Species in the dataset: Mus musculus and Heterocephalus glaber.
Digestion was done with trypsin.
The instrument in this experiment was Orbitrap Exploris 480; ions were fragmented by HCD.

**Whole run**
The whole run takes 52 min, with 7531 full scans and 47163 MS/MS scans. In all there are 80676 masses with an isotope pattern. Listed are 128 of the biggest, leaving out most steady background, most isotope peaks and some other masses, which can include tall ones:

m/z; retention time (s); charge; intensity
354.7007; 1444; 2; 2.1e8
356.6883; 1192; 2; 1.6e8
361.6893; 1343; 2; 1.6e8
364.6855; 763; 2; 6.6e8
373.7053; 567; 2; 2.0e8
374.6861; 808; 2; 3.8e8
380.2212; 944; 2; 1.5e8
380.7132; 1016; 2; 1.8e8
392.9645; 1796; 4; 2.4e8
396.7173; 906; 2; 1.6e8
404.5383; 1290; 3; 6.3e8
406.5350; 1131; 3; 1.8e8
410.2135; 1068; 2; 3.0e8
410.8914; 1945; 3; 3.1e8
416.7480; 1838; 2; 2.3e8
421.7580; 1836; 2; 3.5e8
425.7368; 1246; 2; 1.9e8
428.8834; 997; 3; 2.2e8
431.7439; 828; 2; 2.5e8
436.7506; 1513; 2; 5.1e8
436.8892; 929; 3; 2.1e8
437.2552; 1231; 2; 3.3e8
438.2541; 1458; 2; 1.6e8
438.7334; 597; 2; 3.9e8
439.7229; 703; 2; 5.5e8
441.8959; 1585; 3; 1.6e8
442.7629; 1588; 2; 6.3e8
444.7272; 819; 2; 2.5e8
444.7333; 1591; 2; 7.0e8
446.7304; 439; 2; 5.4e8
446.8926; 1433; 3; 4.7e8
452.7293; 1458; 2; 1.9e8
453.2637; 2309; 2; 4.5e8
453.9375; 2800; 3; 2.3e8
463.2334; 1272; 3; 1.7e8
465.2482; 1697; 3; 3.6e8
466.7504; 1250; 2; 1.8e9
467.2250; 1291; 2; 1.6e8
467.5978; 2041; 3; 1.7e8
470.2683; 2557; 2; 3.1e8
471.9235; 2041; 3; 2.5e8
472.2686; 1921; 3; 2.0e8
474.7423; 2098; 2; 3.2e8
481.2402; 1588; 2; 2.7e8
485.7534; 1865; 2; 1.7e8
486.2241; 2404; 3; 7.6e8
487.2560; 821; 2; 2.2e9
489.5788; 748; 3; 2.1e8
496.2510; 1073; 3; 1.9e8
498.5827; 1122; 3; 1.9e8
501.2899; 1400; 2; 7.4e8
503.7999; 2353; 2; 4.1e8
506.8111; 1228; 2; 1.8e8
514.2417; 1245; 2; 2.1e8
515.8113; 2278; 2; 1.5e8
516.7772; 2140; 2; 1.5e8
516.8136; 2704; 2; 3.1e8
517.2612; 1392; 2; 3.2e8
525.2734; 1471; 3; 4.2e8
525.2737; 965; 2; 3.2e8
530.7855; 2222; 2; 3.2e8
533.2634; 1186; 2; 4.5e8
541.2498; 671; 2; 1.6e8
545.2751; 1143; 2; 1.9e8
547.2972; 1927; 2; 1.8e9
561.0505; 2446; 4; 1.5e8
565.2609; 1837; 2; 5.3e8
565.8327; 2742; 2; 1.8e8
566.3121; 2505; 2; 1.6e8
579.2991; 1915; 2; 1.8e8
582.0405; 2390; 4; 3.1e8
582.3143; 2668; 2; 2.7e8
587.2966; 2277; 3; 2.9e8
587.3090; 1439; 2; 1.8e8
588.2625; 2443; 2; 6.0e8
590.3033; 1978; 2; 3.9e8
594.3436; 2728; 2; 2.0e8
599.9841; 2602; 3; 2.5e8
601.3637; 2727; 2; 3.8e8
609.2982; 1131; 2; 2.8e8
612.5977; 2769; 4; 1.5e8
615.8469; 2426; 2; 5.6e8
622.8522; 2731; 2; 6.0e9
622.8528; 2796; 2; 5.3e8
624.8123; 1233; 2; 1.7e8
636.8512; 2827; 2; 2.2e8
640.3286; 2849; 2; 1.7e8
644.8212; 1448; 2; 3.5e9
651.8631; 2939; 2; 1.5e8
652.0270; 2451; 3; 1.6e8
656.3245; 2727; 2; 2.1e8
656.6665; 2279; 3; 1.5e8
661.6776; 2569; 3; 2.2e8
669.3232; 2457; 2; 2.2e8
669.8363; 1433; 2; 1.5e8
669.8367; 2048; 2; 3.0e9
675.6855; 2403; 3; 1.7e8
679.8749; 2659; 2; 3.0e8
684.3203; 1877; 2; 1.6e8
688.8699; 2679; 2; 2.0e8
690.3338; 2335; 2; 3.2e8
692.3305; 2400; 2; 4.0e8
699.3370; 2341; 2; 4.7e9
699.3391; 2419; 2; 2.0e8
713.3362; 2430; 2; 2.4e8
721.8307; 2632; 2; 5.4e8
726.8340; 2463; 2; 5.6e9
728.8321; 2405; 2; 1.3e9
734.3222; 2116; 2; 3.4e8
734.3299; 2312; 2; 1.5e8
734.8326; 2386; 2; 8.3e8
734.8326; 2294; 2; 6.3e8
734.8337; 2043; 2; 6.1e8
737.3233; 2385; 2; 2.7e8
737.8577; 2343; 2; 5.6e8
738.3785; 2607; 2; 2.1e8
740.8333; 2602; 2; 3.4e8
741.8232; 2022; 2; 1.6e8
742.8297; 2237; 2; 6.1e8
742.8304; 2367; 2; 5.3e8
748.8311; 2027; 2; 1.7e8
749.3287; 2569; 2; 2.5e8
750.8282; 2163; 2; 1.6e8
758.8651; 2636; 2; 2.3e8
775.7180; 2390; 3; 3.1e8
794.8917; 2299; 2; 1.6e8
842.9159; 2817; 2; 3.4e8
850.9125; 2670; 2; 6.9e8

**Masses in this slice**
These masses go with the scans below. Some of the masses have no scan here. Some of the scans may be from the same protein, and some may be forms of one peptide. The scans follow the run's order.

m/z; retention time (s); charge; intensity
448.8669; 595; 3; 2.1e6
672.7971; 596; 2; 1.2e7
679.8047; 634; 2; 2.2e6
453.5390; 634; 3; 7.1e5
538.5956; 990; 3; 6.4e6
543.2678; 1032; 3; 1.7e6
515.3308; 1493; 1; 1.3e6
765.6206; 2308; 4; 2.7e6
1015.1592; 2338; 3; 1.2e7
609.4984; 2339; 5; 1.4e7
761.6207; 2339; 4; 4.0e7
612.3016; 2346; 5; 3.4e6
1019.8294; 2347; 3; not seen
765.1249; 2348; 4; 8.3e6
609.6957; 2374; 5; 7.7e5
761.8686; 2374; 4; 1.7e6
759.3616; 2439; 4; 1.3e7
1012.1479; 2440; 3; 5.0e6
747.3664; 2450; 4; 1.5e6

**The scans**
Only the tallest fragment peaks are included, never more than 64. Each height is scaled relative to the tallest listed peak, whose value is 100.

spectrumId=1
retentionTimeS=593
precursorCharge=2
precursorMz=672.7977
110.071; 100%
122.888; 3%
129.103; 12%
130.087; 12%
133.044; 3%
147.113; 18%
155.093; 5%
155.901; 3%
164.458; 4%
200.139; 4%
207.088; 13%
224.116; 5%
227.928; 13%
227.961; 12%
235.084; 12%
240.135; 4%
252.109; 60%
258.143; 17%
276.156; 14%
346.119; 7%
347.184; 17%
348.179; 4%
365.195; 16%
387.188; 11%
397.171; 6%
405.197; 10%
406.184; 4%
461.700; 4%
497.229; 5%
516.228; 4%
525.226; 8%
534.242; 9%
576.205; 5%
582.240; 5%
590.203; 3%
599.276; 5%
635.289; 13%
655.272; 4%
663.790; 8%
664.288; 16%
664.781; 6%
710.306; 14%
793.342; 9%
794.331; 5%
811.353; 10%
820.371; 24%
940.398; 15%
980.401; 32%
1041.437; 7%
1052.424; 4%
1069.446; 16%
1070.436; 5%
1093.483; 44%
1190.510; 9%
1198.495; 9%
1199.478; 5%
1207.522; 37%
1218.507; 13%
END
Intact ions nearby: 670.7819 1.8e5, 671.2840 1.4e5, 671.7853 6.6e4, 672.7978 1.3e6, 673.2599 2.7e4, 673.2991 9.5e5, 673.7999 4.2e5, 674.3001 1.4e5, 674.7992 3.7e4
What each peak is: 147.113: y1+; 276.156: y2+; 405.197: y3+; 534.242: y4+; 635.289: y5+; 820.371: y7+; 980.401: y8+; 1093.483: y9+; 1207.522: y10+; 252.109: b2+; 365.195: b3+; 525.226: b4+; 582.240: b5+; 710.306: b6+; 811.353: b7+; 406.184: b7++; 940.398: b8+; 1069.446: b9+; 129.103: y1-H2O+; 130.087: y1-NH3+; 258.143: y2-H2O+; 387.188: y3-H2O+; 516.228: y4-H2O+; 1190.510: y10-NH3+; 235.084: b2-NH3+; 347.184: b3-H2O+; 793.342: b7-H2O+; 794.331: b7-NH3+; 397.171: b7-H2O++; 461.700: b8-H2O++; 224.116: a2+; 497.229: a4+; 1041.437: a9+; 663.790: precursor-H2O++; 664.288: precursor-NH3++; 346.119: int C(cam)GQ; 110.071: Imm-H; 133.044: Imm-C(cam)
Best candidate: HNLC(cam)GQTEEEK [0.99]

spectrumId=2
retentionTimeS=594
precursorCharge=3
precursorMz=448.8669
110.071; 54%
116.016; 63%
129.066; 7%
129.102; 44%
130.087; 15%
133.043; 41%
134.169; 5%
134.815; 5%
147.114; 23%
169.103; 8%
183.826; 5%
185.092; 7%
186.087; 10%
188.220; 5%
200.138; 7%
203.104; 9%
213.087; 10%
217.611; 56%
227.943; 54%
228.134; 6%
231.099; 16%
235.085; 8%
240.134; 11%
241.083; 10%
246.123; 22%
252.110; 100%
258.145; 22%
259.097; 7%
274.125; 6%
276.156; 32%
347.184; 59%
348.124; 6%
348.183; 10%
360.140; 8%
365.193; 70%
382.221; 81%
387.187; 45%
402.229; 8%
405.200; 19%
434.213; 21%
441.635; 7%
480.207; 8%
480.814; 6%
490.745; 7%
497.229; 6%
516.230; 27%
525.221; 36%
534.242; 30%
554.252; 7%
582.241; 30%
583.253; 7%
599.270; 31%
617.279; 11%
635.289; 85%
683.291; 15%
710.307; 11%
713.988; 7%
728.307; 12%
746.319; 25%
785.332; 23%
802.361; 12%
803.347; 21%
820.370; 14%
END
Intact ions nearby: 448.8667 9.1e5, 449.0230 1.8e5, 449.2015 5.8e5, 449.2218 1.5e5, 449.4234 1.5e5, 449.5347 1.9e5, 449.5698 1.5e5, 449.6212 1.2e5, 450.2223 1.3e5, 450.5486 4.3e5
Same neutral mass as scan 1, in a different charge state and at about the same time. Shared peaks include that scan's b5+, b6+, y1+, y2+, y3+, y4+, y5+ and y7+.
What each peak is: 147.114: y1+; 276.156: y2+; 405.200: y3+; 203.104: y3++; 534.242: y4+; 635.289: y5+; 820.370: y7+; 252.110: b2+; 365.193: b3+; 525.221: b4+; 582.241: b5+; 710.307: b6+; 129.102: y1-H2O+; 130.087: y1-NH3+; 258.145: y2-H2O+; 387.187: y3-H2O+; 516.230: y4-H2O+; 617.279: y5-H2O+; 746.319: y6-NH3+; 802.361: y7-H2O+; 803.347: y7-NH3+; 235.085: b2-NH3+; 347.184: b3-H2O+; 497.229: a4+; 554.252: a5+; 186.087: int GQ; 200.138: int NL-CO; 213.087: int TE-H2O; 228.134: int NL; 231.099: int TE; 360.140: int TEE; 110.071: Imm-H; 133.043: Imm-C(cam)
Best candidate: HNLC(cam)GQTEEEK [0.99]

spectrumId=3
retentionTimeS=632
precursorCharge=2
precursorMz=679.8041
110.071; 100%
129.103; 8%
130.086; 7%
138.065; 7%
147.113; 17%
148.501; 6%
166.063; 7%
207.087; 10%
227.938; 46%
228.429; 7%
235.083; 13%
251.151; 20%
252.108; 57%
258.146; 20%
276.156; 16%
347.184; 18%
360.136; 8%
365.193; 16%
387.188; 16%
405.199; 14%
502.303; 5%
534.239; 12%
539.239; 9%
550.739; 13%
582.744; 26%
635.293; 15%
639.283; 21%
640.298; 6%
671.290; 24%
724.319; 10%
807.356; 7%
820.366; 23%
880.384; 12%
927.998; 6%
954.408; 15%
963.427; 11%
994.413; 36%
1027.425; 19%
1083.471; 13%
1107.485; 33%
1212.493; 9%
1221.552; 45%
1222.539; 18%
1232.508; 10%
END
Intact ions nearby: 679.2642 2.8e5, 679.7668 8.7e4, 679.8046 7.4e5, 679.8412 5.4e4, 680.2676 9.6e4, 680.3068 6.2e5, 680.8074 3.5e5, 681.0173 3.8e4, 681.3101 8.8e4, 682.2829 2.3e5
Relative to scan 1, this peptide measures about 14.01 Da heavier. The peaks in common include that scan's b2+, b3+, y1+, y2+, y3+, y4+, y5+ and y7+. Shifted by that mass: that scan's b4+ to 539.239, b6+ to 724.319, b8+ to 954.408, y8+ to 994.413, y9+ to 1107.485.
What each peak is: 147.113: y1+; 276.156: y2+; 405.199: y3+; 534.239: y4+; 635.293: y5+; 820.366: y7+; 994.413: y8+; 1107.485: y9+; 1221.552: y10+; 252.108: b2+; 365.193: b3+; 539.239: b4+; 724.319: b6+; 954.408: b8+; 1212.493: b10+; 129.103: y1-H2O+; 130.086: y1-NH3+; 258.146: y2-H2O+; 387.188: y3-H2O+; 235.083: b2-NH3+; 347.184: b3-H2O+; 807.356: b7-H2O+; 671.290: precursor-NH3++; 360.136: int C(pam)GQ; 110.071: Imm-H
Best candidate: HNLC(pam)GQTEEEK [0.90]

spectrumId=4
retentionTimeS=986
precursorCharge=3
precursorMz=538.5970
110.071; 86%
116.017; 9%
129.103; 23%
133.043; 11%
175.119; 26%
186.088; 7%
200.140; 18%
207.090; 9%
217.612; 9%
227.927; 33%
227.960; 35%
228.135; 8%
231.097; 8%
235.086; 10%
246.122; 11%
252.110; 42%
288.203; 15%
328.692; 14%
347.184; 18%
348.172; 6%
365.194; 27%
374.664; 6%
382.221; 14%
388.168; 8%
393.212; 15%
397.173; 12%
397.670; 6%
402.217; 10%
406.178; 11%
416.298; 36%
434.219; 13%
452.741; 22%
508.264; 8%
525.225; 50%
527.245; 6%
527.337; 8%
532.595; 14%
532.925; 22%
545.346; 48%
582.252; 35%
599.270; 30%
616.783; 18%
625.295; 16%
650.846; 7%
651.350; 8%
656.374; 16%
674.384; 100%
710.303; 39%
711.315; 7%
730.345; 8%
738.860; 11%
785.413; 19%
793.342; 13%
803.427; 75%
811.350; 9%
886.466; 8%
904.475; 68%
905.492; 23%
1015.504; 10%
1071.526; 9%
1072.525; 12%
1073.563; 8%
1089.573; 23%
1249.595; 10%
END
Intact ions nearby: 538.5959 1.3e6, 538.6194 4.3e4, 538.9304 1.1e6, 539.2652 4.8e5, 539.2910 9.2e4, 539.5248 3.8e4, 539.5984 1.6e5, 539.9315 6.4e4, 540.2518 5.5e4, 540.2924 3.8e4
Against scan 1, this peptide measures about 269.19 Da heavier. Shared peaks include scan 1's b2+, b3+, b4+, b5+, b6+, b7+ and b7++. Shifted by that mass: that scan's y1+ to 416.298 (y3+ here), y2+ to 545.346 (y4+ here), y3+ to 674.384 (y5+ here), y4+ to 803.427 (y6+ here), y5+ to 904.475 (y7+ here).
What each peak is: 175.119: y1+; 288.203: y2+; 416.298: y3+; 545.346: y4+; 674.384: y5+; 803.427: y6+; 402.217: y6++; 904.475: y7+; 452.741: y7++; 1249.595: y10+; 625.295: y10++; 738.860: y12++; 252.110: b2+; 365.194: b3+; 525.225: b4+; 582.252: b5+; 710.303: b6+; 811.350: b7+; 406.178: b7++; 200.140: y3-NH3++; 527.337: y4-H2O+; 656.374: y5-H2O+; 328.692: y5-H2O++; 785.413: y6-H2O+; 393.212: y6-H2O++; 886.466: y7-H2O+; 1015.504: y8-NH3+; 1072.525: y9-NH3+; 616.783: y10-NH3++; 730.345: y12-NH3++; 235.086: b2-NH3+; 347.184: b3-H2O+; 348.172: b3-NH3+; 793.342: b7-H2O+; 397.173: b7-H2O++; 397.670: b7-NH3++; 532.595: precursor-H2O+++; 532.925: precursor-NH3+++; 186.088: int GQ; 228.135: int NL; 231.097: int TE; 388.168: int NLC(cam); 110.071: Imm-H; 133.043: Imm-C(cam)
Best candidate: HNLC(cam)GQTEEEKIR [0.99]

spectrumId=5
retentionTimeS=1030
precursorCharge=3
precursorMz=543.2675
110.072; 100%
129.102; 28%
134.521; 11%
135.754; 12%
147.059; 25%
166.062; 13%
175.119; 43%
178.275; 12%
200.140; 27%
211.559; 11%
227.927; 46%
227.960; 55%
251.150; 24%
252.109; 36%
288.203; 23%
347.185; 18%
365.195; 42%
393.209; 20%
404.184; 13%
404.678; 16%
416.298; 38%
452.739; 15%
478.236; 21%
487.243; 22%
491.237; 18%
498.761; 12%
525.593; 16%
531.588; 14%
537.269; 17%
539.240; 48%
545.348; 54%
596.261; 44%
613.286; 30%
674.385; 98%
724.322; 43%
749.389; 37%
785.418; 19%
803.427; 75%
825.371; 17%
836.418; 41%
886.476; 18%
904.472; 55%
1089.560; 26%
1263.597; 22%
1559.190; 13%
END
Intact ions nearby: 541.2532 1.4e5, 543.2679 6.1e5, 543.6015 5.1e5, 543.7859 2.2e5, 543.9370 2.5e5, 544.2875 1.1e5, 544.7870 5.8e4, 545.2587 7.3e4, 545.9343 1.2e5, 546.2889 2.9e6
Compared with scan 4, this peptide measures about 14.01 Da heavier. Recurring here: scan 4's y1+, y2+, y3+, y4+, y5+, y6+, y7+ and y7++. Moved by the same mass: that scan's b4+ to 539.240, b5+ to 596.261, b6+ to 724.322, b7+ to 825.371, y10+ to 1263.597.
What each peak is: 175.119: y1+; 288.203: y2+; 416.298: y3+; 545.348: y4+; 674.385: y5+; 803.427: y6+; 904.472: y7+; 452.739: y7++; 1089.560: y9+; 1263.597: y10+; 252.109: b2+; 365.195: b3+; 539.240: b4+; 596.261: b5+; 724.322: b6+; 825.371: b7+; 200.140: y3-NH3++; 785.418: y6-H2O+; 393.209: y6-H2O++; 347.185: b3-H2O+; 404.184: b7-H2O++; 404.678: b7-NH3++; 537.269: precursor-H2O+++; 110.072: Imm-H
Best candidate: HNLC(pam)GQTEEEKIR [0.90]

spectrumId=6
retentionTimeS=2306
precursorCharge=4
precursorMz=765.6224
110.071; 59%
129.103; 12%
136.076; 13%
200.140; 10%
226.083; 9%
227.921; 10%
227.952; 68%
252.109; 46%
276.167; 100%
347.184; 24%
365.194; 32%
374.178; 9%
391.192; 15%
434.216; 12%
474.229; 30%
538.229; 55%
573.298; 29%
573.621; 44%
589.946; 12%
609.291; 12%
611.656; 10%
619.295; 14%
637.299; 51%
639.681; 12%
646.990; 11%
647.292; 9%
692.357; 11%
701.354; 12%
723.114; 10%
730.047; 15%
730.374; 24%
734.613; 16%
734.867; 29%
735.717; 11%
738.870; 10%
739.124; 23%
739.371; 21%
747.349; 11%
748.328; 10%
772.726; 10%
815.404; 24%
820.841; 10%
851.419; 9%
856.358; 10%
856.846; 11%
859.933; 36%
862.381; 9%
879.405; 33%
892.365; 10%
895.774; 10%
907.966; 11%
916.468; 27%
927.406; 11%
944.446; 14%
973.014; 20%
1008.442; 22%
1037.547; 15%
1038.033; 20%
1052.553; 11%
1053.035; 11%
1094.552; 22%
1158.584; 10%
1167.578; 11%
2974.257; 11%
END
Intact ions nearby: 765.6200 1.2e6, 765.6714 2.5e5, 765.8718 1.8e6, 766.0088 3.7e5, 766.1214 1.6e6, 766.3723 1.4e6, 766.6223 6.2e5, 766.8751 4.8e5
What each peak is: no ion series assigned
Best candidate: no peptide assigned

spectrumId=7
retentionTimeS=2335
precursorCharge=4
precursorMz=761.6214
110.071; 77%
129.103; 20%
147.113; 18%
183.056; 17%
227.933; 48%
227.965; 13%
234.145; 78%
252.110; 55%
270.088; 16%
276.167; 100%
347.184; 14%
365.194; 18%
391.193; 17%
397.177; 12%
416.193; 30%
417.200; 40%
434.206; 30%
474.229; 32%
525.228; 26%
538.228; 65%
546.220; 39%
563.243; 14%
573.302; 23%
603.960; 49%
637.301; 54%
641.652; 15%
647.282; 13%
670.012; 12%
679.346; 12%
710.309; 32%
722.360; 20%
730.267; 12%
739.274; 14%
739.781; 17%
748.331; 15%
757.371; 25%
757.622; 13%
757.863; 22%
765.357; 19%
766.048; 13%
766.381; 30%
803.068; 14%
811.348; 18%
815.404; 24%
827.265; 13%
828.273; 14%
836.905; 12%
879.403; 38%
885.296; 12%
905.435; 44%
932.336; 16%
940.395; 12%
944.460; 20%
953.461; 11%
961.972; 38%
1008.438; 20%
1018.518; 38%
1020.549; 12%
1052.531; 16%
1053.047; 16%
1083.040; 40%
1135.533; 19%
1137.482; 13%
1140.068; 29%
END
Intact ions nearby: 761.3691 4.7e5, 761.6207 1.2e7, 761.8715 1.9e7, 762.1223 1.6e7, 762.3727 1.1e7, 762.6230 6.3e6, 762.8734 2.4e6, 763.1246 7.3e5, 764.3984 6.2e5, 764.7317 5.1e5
Compared with scan 4, this peptide measures about 1429.69 Da heavier. Shared peaks include scan 4's b2+, b3+, b4+, b6+ and b7+.
What each peak is: 276.167: y2+; 391.193: y3+; 538.228: y4+; 637.301: y5+; 765.357: y6+; 879.403: y7+; 1008.438: y8+; 573.302: y14+++; 1052.531: y17++; 252.110: b2+; 365.194: b3+; 525.228: b4+; 710.309: b6+; 811.348: b7+; 940.395: b8+; 905.435: b15++; 603.960: b15+++; 961.972: b16++; 641.652: b16+++; 1018.518: b17++; 679.346: b17+++; 1083.040: b18++; 722.360: b18+++; 1140.068: b19++; 803.068: b20+++; 474.229: y4-CH4SO+; 748.331: y6-NH3+; 815.404: y7-CH4SO+; 347.184: b3-H2O+; 397.177: b7-H2O++; 953.461: b16-NH3++; 757.371: precursor-NH3++++; 110.071: Imm-H; 757.622: precursor-NH3++++ isotope
Best candidate: HNLC(cam)GQTEEEKIRVDILENQVM(ox)DTR [0.99]

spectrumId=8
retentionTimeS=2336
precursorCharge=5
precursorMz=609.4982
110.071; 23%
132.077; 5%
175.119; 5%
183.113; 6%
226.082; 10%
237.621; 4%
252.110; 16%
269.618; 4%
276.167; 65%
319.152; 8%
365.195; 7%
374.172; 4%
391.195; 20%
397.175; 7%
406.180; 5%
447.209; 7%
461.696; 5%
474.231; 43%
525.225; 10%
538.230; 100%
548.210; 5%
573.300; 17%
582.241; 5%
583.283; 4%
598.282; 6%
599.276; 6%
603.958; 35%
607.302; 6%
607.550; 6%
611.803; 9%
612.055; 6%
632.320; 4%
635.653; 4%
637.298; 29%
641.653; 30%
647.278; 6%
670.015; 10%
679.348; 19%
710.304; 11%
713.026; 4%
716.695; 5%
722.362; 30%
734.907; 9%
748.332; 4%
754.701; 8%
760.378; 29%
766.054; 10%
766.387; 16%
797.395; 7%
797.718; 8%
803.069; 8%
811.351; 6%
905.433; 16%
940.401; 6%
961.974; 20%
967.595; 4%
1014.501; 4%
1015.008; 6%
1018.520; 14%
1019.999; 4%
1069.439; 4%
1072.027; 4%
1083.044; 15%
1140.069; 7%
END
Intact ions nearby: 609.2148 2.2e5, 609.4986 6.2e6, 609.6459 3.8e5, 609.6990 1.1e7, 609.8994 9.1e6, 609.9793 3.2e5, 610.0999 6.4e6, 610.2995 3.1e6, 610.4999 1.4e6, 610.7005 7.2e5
Same neutral mass as scan 7, in a different charge state and at about the same time. Recurring here: that scan's b18+++, b19++, b20+++, y2+, y3+, y4+, y5+ and y14+++.
What each peak is: 175.119: y1+; 276.167: y2+; 391.195: y3+; 538.230: y4+; 269.618: y4++; 637.298: y5+; 319.152: y5++; 573.300: y14+++; 252.110: b2+; 365.195: b3+; 525.225: b4+; 582.241: b5+; 710.304: b6+; 811.351: b7+; 406.180: b7++; 940.401: b8+; 1069.439: b9+; 905.433: b15++; 603.958: b15+++; 961.974: b16++; 641.653: b16+++; 1018.520: b17++; 679.348: b17+++; 1083.044: b18++; 722.362: b18+++; 1140.069: b19++; 760.378: b19+++; 803.069: b20+++; 374.172: y3-NH3+; 474.231: y4-CH4SO+; 237.621: y4-CH4SO++; 748.332: y6-NH3+; 397.175: b7-H2O++; 461.696: b8-H2O++; 110.071: Imm-H
Best candidate: HNLC(cam)GQTEEEKIRVDILENQVM(ox)DTR [0.99]

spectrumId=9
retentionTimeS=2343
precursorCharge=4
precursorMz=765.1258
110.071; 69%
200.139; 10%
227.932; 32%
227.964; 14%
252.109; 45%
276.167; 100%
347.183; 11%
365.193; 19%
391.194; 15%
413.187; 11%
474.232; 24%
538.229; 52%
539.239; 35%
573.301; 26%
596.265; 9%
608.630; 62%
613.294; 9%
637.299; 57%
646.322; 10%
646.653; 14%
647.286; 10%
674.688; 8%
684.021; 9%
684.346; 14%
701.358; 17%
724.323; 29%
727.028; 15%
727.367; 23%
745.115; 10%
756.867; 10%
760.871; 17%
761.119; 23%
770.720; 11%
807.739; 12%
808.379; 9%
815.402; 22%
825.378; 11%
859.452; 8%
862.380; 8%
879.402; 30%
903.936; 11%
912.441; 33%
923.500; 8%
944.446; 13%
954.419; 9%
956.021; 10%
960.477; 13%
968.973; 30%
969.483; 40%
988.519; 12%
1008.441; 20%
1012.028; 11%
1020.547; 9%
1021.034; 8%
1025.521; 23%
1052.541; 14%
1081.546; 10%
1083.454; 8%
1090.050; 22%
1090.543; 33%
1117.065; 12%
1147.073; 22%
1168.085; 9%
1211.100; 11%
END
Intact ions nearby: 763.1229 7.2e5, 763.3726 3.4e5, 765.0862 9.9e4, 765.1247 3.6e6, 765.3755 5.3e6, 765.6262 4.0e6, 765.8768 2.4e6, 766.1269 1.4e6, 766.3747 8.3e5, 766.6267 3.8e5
Relative to scan 7, the neutral mass is about 14.02 Da heavier. Shared peaks include that scan's y2+, y3+, y4+, y5+, y7+, y8+, y14+++ and y17++. Shifted by that mass, divided by the ion's charge: scan 7's b4+ to 539.239, b6+ to 724.323, b7+ to 825.378, b8+ to 954.419, b15++ to 912.441.
What each peak is: 276.167: y2+; 391.194: y3+; 538.229: y4+; 637.299: y5+; 879.402: y7+; 1008.441: y8+; 859.452: y14++; 573.301: y14+++; 923.500: y15++; 1052.541: y17++; 1117.065: y18++; 252.109: b2+; 365.193: b3+; 539.239: b4+; 596.265: b5+; 724.323: b6+; 825.378: b7+; 413.187: b7++; 954.419: b8+; 1083.454: b9+; 912.441: b15++; 608.630: b15+++; 968.973: b16++; 646.322: b16+++; 1025.521: b17++; 684.021: b17+++; 1090.050: b18++; 727.028: b18+++; 1147.073: b19++; 1211.100: b20++; 807.739: b20+++; 474.232: y4-CH4SO+; 701.358: y6-CH4SO+; 815.402: y7-CH4SO+; 862.380: y7-NH3+; 944.446: y8-CH4SO+; 1020.547: y17-CH4SO++; 347.183: b3-H2O+; 903.936: b15-NH3++; 960.477: b16-NH3++; 1081.546: b18-NH3++; 760.871: precursor-NH3++++; 110.071: Imm-H; 646.653: b16+++ isotope; 727.367: b18+++ isotope; 761.119: precursor-NH3++++ isotope; 969.483: b16++ isotope; 1090.543: b18++ isotope
Best candidate: HNLC(pam)GQTEEEKIRVDILENQVM(ox)DTR [0.90]

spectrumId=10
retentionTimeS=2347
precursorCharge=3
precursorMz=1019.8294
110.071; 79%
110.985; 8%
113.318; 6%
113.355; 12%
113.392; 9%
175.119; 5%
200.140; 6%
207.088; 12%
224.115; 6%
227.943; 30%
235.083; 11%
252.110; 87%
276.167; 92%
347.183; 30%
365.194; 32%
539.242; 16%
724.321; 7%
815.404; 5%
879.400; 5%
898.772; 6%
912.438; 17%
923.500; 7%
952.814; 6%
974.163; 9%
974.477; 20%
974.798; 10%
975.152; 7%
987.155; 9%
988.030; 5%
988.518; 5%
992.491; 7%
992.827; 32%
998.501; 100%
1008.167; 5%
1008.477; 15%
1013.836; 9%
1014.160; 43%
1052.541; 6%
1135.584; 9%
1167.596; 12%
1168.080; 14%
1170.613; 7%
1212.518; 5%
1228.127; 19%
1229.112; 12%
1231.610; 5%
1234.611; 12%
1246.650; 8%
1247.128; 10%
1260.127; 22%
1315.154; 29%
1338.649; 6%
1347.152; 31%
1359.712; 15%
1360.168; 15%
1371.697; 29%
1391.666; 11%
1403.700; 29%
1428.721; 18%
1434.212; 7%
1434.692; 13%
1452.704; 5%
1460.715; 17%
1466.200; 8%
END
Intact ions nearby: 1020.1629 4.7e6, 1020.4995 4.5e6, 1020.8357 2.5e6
Same neutral mass as scan 9, in a different charge state and at about the same time. Shared peaks include scan 9's b3+, b4+, b6+, b15++, y2+, y7+, y15++ and y17++.
What each peak is: 175.119: y1+; 276.167: y2+; 879.400: y7+; 1234.611: y10+; 923.500: y15++; 1052.541: y17++; 1167.596: y19++; 1231.610: y20++; 1260.127: y21++; 1347.152: y22++; 1403.700: y23++; 1460.715: y24++; 252.110: b2+; 365.194: b3+; 539.242: b4+; 724.321: b6+; 912.438: b15++; 1391.666: b23++; 815.404: y7-CH4SO+; 1170.613: y10-CH4SO+; 1135.584: y19-CH4SO++; 1228.127: y21-CH4SO++; 1315.154: y22-CH4SO++; 1338.649: y22-NH3++; 1371.697: y23-CH4SO++; 1428.721: y24-CH4SO++; 235.083: b2-NH3+; 347.183: b3-H2O+; 224.115: a2+; 998.501: precursor-CH4SO+++; 1013.836: precursor-H2O+++; 1014.160: precursor-NH3+++; 110.071: Imm-H
Best candidate: HNLC(pam)GQTEEEKIRVDILENQVM(ox)DTR [0.90]

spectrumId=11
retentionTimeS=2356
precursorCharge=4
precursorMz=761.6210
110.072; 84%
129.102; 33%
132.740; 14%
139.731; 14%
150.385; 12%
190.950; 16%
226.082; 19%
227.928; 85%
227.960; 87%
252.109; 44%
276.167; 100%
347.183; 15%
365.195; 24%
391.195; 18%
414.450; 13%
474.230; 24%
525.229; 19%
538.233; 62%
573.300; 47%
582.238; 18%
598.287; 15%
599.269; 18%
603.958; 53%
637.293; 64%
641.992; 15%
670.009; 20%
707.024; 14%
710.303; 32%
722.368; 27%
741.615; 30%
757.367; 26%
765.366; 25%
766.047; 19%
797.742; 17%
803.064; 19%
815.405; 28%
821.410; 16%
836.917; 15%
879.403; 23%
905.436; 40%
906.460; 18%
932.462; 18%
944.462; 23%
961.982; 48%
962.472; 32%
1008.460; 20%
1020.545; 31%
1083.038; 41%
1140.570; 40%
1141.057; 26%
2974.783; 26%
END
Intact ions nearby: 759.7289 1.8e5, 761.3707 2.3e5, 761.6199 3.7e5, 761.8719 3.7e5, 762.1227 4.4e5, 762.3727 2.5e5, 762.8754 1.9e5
Same neutral mass as scan 8, at another charge and at about the same time. The peaks in common include that scan's b18++, b18+++, b20+++, y2+, y3+, y4+, y5+ and y14+++.
What each peak is: 276.167: y2+; 391.195: y3+; 538.233: y4+; 637.293: y5+; 765.366: y6+; 879.403: y7+; 1008.460: y8+; 573.300: y14+++; 821.410: y20+++; 252.109: b2+; 365.195: b3+; 525.229: b4+; 582.238: b5+; 710.303: b6+; 905.436: b15++; 603.958: b15+++; 961.982: b16++; 1083.038: b18++; 722.368: b18+++; 803.064: b20+++; 474.230: y4-CH4SO+; 815.405: y7-CH4SO+; 347.183: b3-H2O+; 757.367: precursor-NH3++++; 110.072: Imm-H
Best candidate: HNLC(cam)GQTEEEKIRVDILENQVM(ox)DTR [0.99]

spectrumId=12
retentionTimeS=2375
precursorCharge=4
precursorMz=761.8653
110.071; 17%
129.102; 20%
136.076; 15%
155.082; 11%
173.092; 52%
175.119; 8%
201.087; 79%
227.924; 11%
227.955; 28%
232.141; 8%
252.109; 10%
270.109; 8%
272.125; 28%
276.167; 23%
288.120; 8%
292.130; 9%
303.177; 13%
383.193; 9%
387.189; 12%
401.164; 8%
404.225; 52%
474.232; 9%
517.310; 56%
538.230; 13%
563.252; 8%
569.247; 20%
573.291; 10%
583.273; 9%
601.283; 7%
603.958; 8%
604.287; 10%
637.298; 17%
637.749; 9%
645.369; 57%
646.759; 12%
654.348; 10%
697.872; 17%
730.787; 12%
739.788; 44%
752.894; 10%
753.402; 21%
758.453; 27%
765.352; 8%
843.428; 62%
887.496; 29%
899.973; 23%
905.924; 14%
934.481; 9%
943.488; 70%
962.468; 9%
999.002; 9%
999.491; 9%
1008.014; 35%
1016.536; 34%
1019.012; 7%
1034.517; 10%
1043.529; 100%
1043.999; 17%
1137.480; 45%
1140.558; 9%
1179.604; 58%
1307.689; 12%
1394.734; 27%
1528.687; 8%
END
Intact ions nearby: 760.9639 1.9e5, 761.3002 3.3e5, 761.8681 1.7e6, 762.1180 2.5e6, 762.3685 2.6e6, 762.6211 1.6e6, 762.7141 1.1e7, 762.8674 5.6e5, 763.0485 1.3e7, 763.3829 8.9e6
Compared with scan 7, the neutral mass is about 0.98 Da heavier. Recurring here: that scan's b2+, y2+, y4+, y5+ and y6+. Moved by the same mass, divided by the ion's charge: scan 7's b15++ to 905.924, b15+++ to 604.287, b16++ to 962.468, b17++ to 1019.012, b19++ to 1140.558.
What each peak is: 175.119: y1+; 276.167: y2+; 538.230: y4+; 637.298: y5+; 765.352: y6+; 252.109: b2+; 905.924: b15++; 604.287: b15+++; 962.468: b16++; 1019.012: b17++; 1140.558: b19++; 474.232: y4-CH4SO+; 1043.529: y17-H2O++; 110.071: Imm-H
Best candidate: HNLC(cam)GQ(deam)TEEEKIRVDILENQVM(ox)DTR [0.60]; alternatively HN(deam)LC(cam)GQTEEEKIRVDILENQVM(ox)DTR [0.15]
Same sequence; the site is what is uncertain.

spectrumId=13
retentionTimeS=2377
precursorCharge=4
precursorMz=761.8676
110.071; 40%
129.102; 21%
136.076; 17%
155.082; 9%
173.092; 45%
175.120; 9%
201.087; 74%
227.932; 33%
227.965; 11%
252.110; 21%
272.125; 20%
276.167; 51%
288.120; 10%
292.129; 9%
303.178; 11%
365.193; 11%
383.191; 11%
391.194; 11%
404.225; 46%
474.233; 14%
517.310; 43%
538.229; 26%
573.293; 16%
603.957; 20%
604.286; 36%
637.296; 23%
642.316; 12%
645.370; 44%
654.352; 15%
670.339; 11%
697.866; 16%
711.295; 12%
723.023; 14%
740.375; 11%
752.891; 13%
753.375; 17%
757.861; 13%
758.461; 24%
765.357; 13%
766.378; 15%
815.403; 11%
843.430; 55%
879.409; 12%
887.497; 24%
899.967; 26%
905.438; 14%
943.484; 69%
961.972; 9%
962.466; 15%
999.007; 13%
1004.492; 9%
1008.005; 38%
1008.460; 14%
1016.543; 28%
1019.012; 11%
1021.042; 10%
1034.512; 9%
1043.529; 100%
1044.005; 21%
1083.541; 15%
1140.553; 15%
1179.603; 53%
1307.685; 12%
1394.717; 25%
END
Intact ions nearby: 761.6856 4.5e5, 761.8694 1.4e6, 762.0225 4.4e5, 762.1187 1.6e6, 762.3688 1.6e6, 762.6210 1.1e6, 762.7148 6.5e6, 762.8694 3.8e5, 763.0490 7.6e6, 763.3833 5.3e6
Compared with scan 7, the neutral mass is about 0.98 Da heavier. Shared peaks include scan 7's b2+, b3+, y2+, y3+, y4+, y5+, y6+ and y7+. Moved by the same mass, divided by the ion's charge: that scan's b6+ to 711.295, b15+++ to 604.286, b16++ to 962.466, b17++ to 1019.012, b18++ to 1083.541.
What each peak is: 175.120: y1+; 276.167: y2+; 391.194: y3+; 538.229: y4+; 637.296: y5+; 765.357: y6+; 879.409: y7+; 252.110: b2+; 365.193: b3+; 711.295: b6+; 604.286: b15+++; 962.466: b16++; 1019.012: b17++; 1083.541: b18++; 1140.553: b19++; 474.233: y4-CH4SO+; 815.403: y7-CH4SO+; 1043.529: y17-H2O++; 288.120: int GQ(deam)T; 110.071: Imm-H
Best candidate: HNLC(cam)GQ(deam)TEEEKIRVDILENQVM(ox)DTR [0.90]

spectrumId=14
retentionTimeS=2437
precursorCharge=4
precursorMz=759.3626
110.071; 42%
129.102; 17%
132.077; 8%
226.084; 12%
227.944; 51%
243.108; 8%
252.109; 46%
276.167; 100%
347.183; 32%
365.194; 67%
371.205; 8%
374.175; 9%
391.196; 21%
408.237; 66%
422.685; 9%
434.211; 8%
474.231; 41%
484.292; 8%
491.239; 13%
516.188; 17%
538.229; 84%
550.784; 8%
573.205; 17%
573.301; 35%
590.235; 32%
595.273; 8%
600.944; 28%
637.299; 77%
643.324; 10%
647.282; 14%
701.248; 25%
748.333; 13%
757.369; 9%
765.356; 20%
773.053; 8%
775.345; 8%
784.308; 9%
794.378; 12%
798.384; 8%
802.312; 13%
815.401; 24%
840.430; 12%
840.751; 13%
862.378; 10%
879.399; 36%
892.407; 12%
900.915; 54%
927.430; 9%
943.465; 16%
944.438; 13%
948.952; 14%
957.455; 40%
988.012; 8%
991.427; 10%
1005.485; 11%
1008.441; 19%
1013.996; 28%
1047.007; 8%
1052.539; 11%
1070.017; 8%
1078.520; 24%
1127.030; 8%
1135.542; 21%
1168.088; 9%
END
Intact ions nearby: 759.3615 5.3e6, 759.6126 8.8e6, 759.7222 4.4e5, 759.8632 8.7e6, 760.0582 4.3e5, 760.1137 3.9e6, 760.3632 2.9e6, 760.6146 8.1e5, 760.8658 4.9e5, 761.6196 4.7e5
Against scan 8, this peptide measures about 9.03 Da lighter. Shared peaks include scan 8's b2+, b3+, y2+, y3+, y4+, y5+ and y14+++. Moved by the same mass, divided by the ion's charge: scan 8's b4+ to 516.188, b5+ to 573.205, b7+ to 802.312, b15++ to 900.915, b15+++ to 600.944.
What each peak is: 276.167: y2+; 391.196: y3+; 538.229: y4+; 637.299: y5+; 765.356: y6+; 879.399: y7+; 1008.441: y8+; 573.301: y14+++; 988.012: y16++; 1052.539: y17++; 252.109: b2+; 365.194: b3+; 516.188: b4+; 573.205: b5+; 802.312: b7+; 900.915: b15++; 600.944: b15+++; 957.455: b16++; 1013.996: b17++; 1078.520: b18++; 1135.542: b19++; 757.369: b19+++; 474.231: y4-CH4SO+; 748.333: y6-NH3+; 374.175: y6-H2O++; 815.401: y7-CH4SO+; 862.378: y7-NH3+; 944.438: y8-CH4SO+; 347.183: b3-H2O+; 784.308: b7-H2O+; 892.407: b15-NH3++; 1005.485: b17-NH3++; 1127.030: b19-NH3++; 243.108: int NQ; 371.205: int RVD; 110.071: Imm-H
Best candidate: HNLC(triox)GQTEEEKIRVDILENQVM(ox)DTR [0.90]

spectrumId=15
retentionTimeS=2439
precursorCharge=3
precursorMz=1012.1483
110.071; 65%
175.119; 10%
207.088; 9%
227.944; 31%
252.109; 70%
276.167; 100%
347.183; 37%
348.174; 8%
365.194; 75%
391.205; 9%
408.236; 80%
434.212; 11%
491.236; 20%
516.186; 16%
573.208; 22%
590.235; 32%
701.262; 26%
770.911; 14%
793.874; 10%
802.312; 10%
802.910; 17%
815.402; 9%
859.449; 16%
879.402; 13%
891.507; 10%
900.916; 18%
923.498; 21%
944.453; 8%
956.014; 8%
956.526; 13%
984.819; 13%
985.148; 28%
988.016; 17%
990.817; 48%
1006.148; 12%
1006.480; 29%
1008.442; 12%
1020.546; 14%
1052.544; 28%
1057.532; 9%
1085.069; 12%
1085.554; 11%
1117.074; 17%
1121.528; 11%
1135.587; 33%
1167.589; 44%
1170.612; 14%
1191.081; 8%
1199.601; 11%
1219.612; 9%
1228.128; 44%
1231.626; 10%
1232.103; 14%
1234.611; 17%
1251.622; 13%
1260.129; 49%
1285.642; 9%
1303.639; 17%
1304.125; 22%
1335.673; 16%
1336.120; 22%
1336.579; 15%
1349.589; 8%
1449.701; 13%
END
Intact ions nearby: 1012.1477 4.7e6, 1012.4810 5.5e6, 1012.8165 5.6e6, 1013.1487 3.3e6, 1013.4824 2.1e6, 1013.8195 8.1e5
Same neutral mass as scan 14, at another charge and at about the same time. Recurring here: that scan's b5+, b7+, b15++, y2+, y7+, y8+, y16++ and y17++.
What each peak is: 175.119: y1+; 276.167: y2+; 879.402: y7+; 1008.442: y8+; 1121.528: y9+; 1234.611: y10+; 802.910: y13++; 859.449: y14++; 923.498: y15++; 988.016: y16++; 1052.544: y17++; 1117.074: y18++; 1167.589: y19++; 1231.626: y20++; 1260.129: y21++; 252.109: b2+; 365.194: b3+; 516.186: b4+; 573.208: b5+; 701.262: b6+; 802.312: b7+; 793.874: b13++; 900.916: b15++; 815.402: y7-CH4SO+; 1057.532: y9-CH4SO+; 1170.612: y10-CH4SO+; 1285.642: y11-CH4SO+; 770.911: y13-CH4SO++; 956.014: y16-CH4SO++; 1020.546: y17-CH4SO++; 1085.069: y18-CH4SO++; 1135.587: y19-CH4SO++; 1228.128: y21-CH4SO++; 1251.622: y21-NH3++; 347.183: b3-H2O+; 990.817: precursor-CH4SO+++; 1006.148: precursor-H2O+++; 1006.480: precursor-NH3+++; 110.071: Imm-H
Best candidate: HNLC(triox)GQTEEEKIRVDILENQVM(ox)DTR [0.90]

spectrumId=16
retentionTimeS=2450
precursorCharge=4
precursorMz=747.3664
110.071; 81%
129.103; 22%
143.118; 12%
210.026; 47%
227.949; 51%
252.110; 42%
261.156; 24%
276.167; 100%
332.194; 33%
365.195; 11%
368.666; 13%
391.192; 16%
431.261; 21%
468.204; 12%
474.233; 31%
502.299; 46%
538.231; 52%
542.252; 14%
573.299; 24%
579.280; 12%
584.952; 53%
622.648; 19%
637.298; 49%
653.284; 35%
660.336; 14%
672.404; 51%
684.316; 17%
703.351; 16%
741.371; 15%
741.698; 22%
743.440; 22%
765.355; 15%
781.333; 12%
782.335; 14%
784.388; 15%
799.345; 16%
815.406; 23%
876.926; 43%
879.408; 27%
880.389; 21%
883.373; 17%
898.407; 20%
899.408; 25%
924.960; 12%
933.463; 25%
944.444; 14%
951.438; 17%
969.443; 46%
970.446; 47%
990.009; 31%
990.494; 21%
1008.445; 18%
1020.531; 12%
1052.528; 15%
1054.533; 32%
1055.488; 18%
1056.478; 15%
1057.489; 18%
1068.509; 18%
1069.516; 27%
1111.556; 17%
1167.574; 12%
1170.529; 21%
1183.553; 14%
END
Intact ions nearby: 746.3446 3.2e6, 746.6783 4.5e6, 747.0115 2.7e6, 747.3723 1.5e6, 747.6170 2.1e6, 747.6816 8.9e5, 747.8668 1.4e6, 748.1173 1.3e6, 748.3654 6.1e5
Compared with scan 8, this peptide measures about 57.02 Da lighter. The peaks in common include that scan's b2+, b3+, y2+, y3+, y4+, y5+ and y14+++. Moved by the same mass, divided by the ion's charge: that scan's b4+ to 468.204, b6+ to 653.284, b8+ to 883.373, b15++ to 876.926, b15+++ to 584.952.
What each peak is: 276.167: y2+; 391.192: y3+; 538.231: y4+; 637.298: y5+; 765.355: y6+; 879.408: y7+; 1008.445: y8+; 573.299: y14+++; 1052.528: y17++; 1167.574: y19++; 252.110: b2+; 365.195: b3+; 468.204: b4+; 653.284: b6+; 883.373: b8+; 876.926: b15++; 584.952: b15+++; 933.463: b16++; 622.648: b16+++; 990.009: b17++; 660.336: b17+++; 1054.533: b18++; 703.351: b18+++; 1111.556: b19++; 741.371: b19+++; 474.233: y4-CH4SO+; 815.406: y7-CH4SO+; 944.444: y8-CH4SO+; 368.666: b7-H2O++; 924.960: b16-NH3++; 110.071: Imm-H
Best candidate: HNLCGQTEEEKIRVDILENQVM(ox)DTR [0.99]

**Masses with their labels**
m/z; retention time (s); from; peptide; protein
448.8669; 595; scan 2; HNLC(cam)GQTEEEK; Glutathione S-transferase (G5BQX2)
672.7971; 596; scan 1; HNLC(cam)GQTEEEK; Glutathione S-transferase (G5BQX2)
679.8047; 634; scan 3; HNLC(pam)GQTEEEK; Glutathione S-transferase (G5BQX2)
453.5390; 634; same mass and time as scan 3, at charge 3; HNLC(pam)GQTEEEK; Glutathione S-transferase (G5BQX2)
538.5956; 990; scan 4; HNLC(cam)GQTEEEKIR; Glutathione S-transferase (G5BQX2)
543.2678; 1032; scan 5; HNLC(pam)GQTEEEKIR; Glutathione S-transferase (G5BQX2)
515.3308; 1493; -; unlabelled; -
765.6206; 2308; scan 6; unlabelled; -
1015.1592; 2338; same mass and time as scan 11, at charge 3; HNLC(cam)GQTEEEKIRVDILENQVM(ox)DTR; Glutathione S-transferase (G5BQX2)
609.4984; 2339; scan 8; HNLC(cam)GQTEEEKIRVDILENQVM(ox)DTR; Glutathione S-transferase (G5BQX2)
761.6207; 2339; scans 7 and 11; HNLC(cam)GQTEEEKIRVDILENQVM(ox)DTR; Glutathione S-transferase (G5BQX2)
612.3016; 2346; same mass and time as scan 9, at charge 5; HNLC(pam)GQTEEEKIRVDILENQVM(ox)DTR; Glutathione S-transferase (G5BQX2)
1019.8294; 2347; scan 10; HNLC(pam)GQTEEEKIRVDILENQVM(ox)DTR; Glutathione S-transferase (G5BQX2)
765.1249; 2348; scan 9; HNLC(pam)GQTEEEKIRVDILENQVM(ox)DTR; Glutathione S-transferase (G5BQX2)
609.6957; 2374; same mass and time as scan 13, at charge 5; HNLC(cam)GQ(deam)TEEEKIRVDILENQVM(ox)DTR; Glutathione S-transferase (G5BQX2)
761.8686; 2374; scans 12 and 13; HNLC(cam)GQ(deam)TEEEKIRVDILENQVM(ox)DTR; Glutathione S-transferase (G5BQX2)
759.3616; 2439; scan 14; HNLC(triox)GQTEEEKIRVDILENQVM(ox)DTR; Glutathione S-transferase (G5BQX2)
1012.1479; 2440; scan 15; HNLC(triox)GQTEEEKIRVDILENQVM(ox)DTR; Glutathione S-transferase (G5BQX2)
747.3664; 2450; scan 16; HNLCGQTEEEKIRVDILENQVM(ox)DTR; Glutathione S-transferase (G5BQX2)

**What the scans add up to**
- Scans 1, 2, 3, 4, 5, 7, 8, 9, 10, 11, 13, 14, 15 and 16: 3 peptides of Glutathione S-transferase (LOC101705794, G5BQX2, Heterocephalus glaber). These scans cover residues 84-108 of its 218 residues. Scan 12 may belong here too.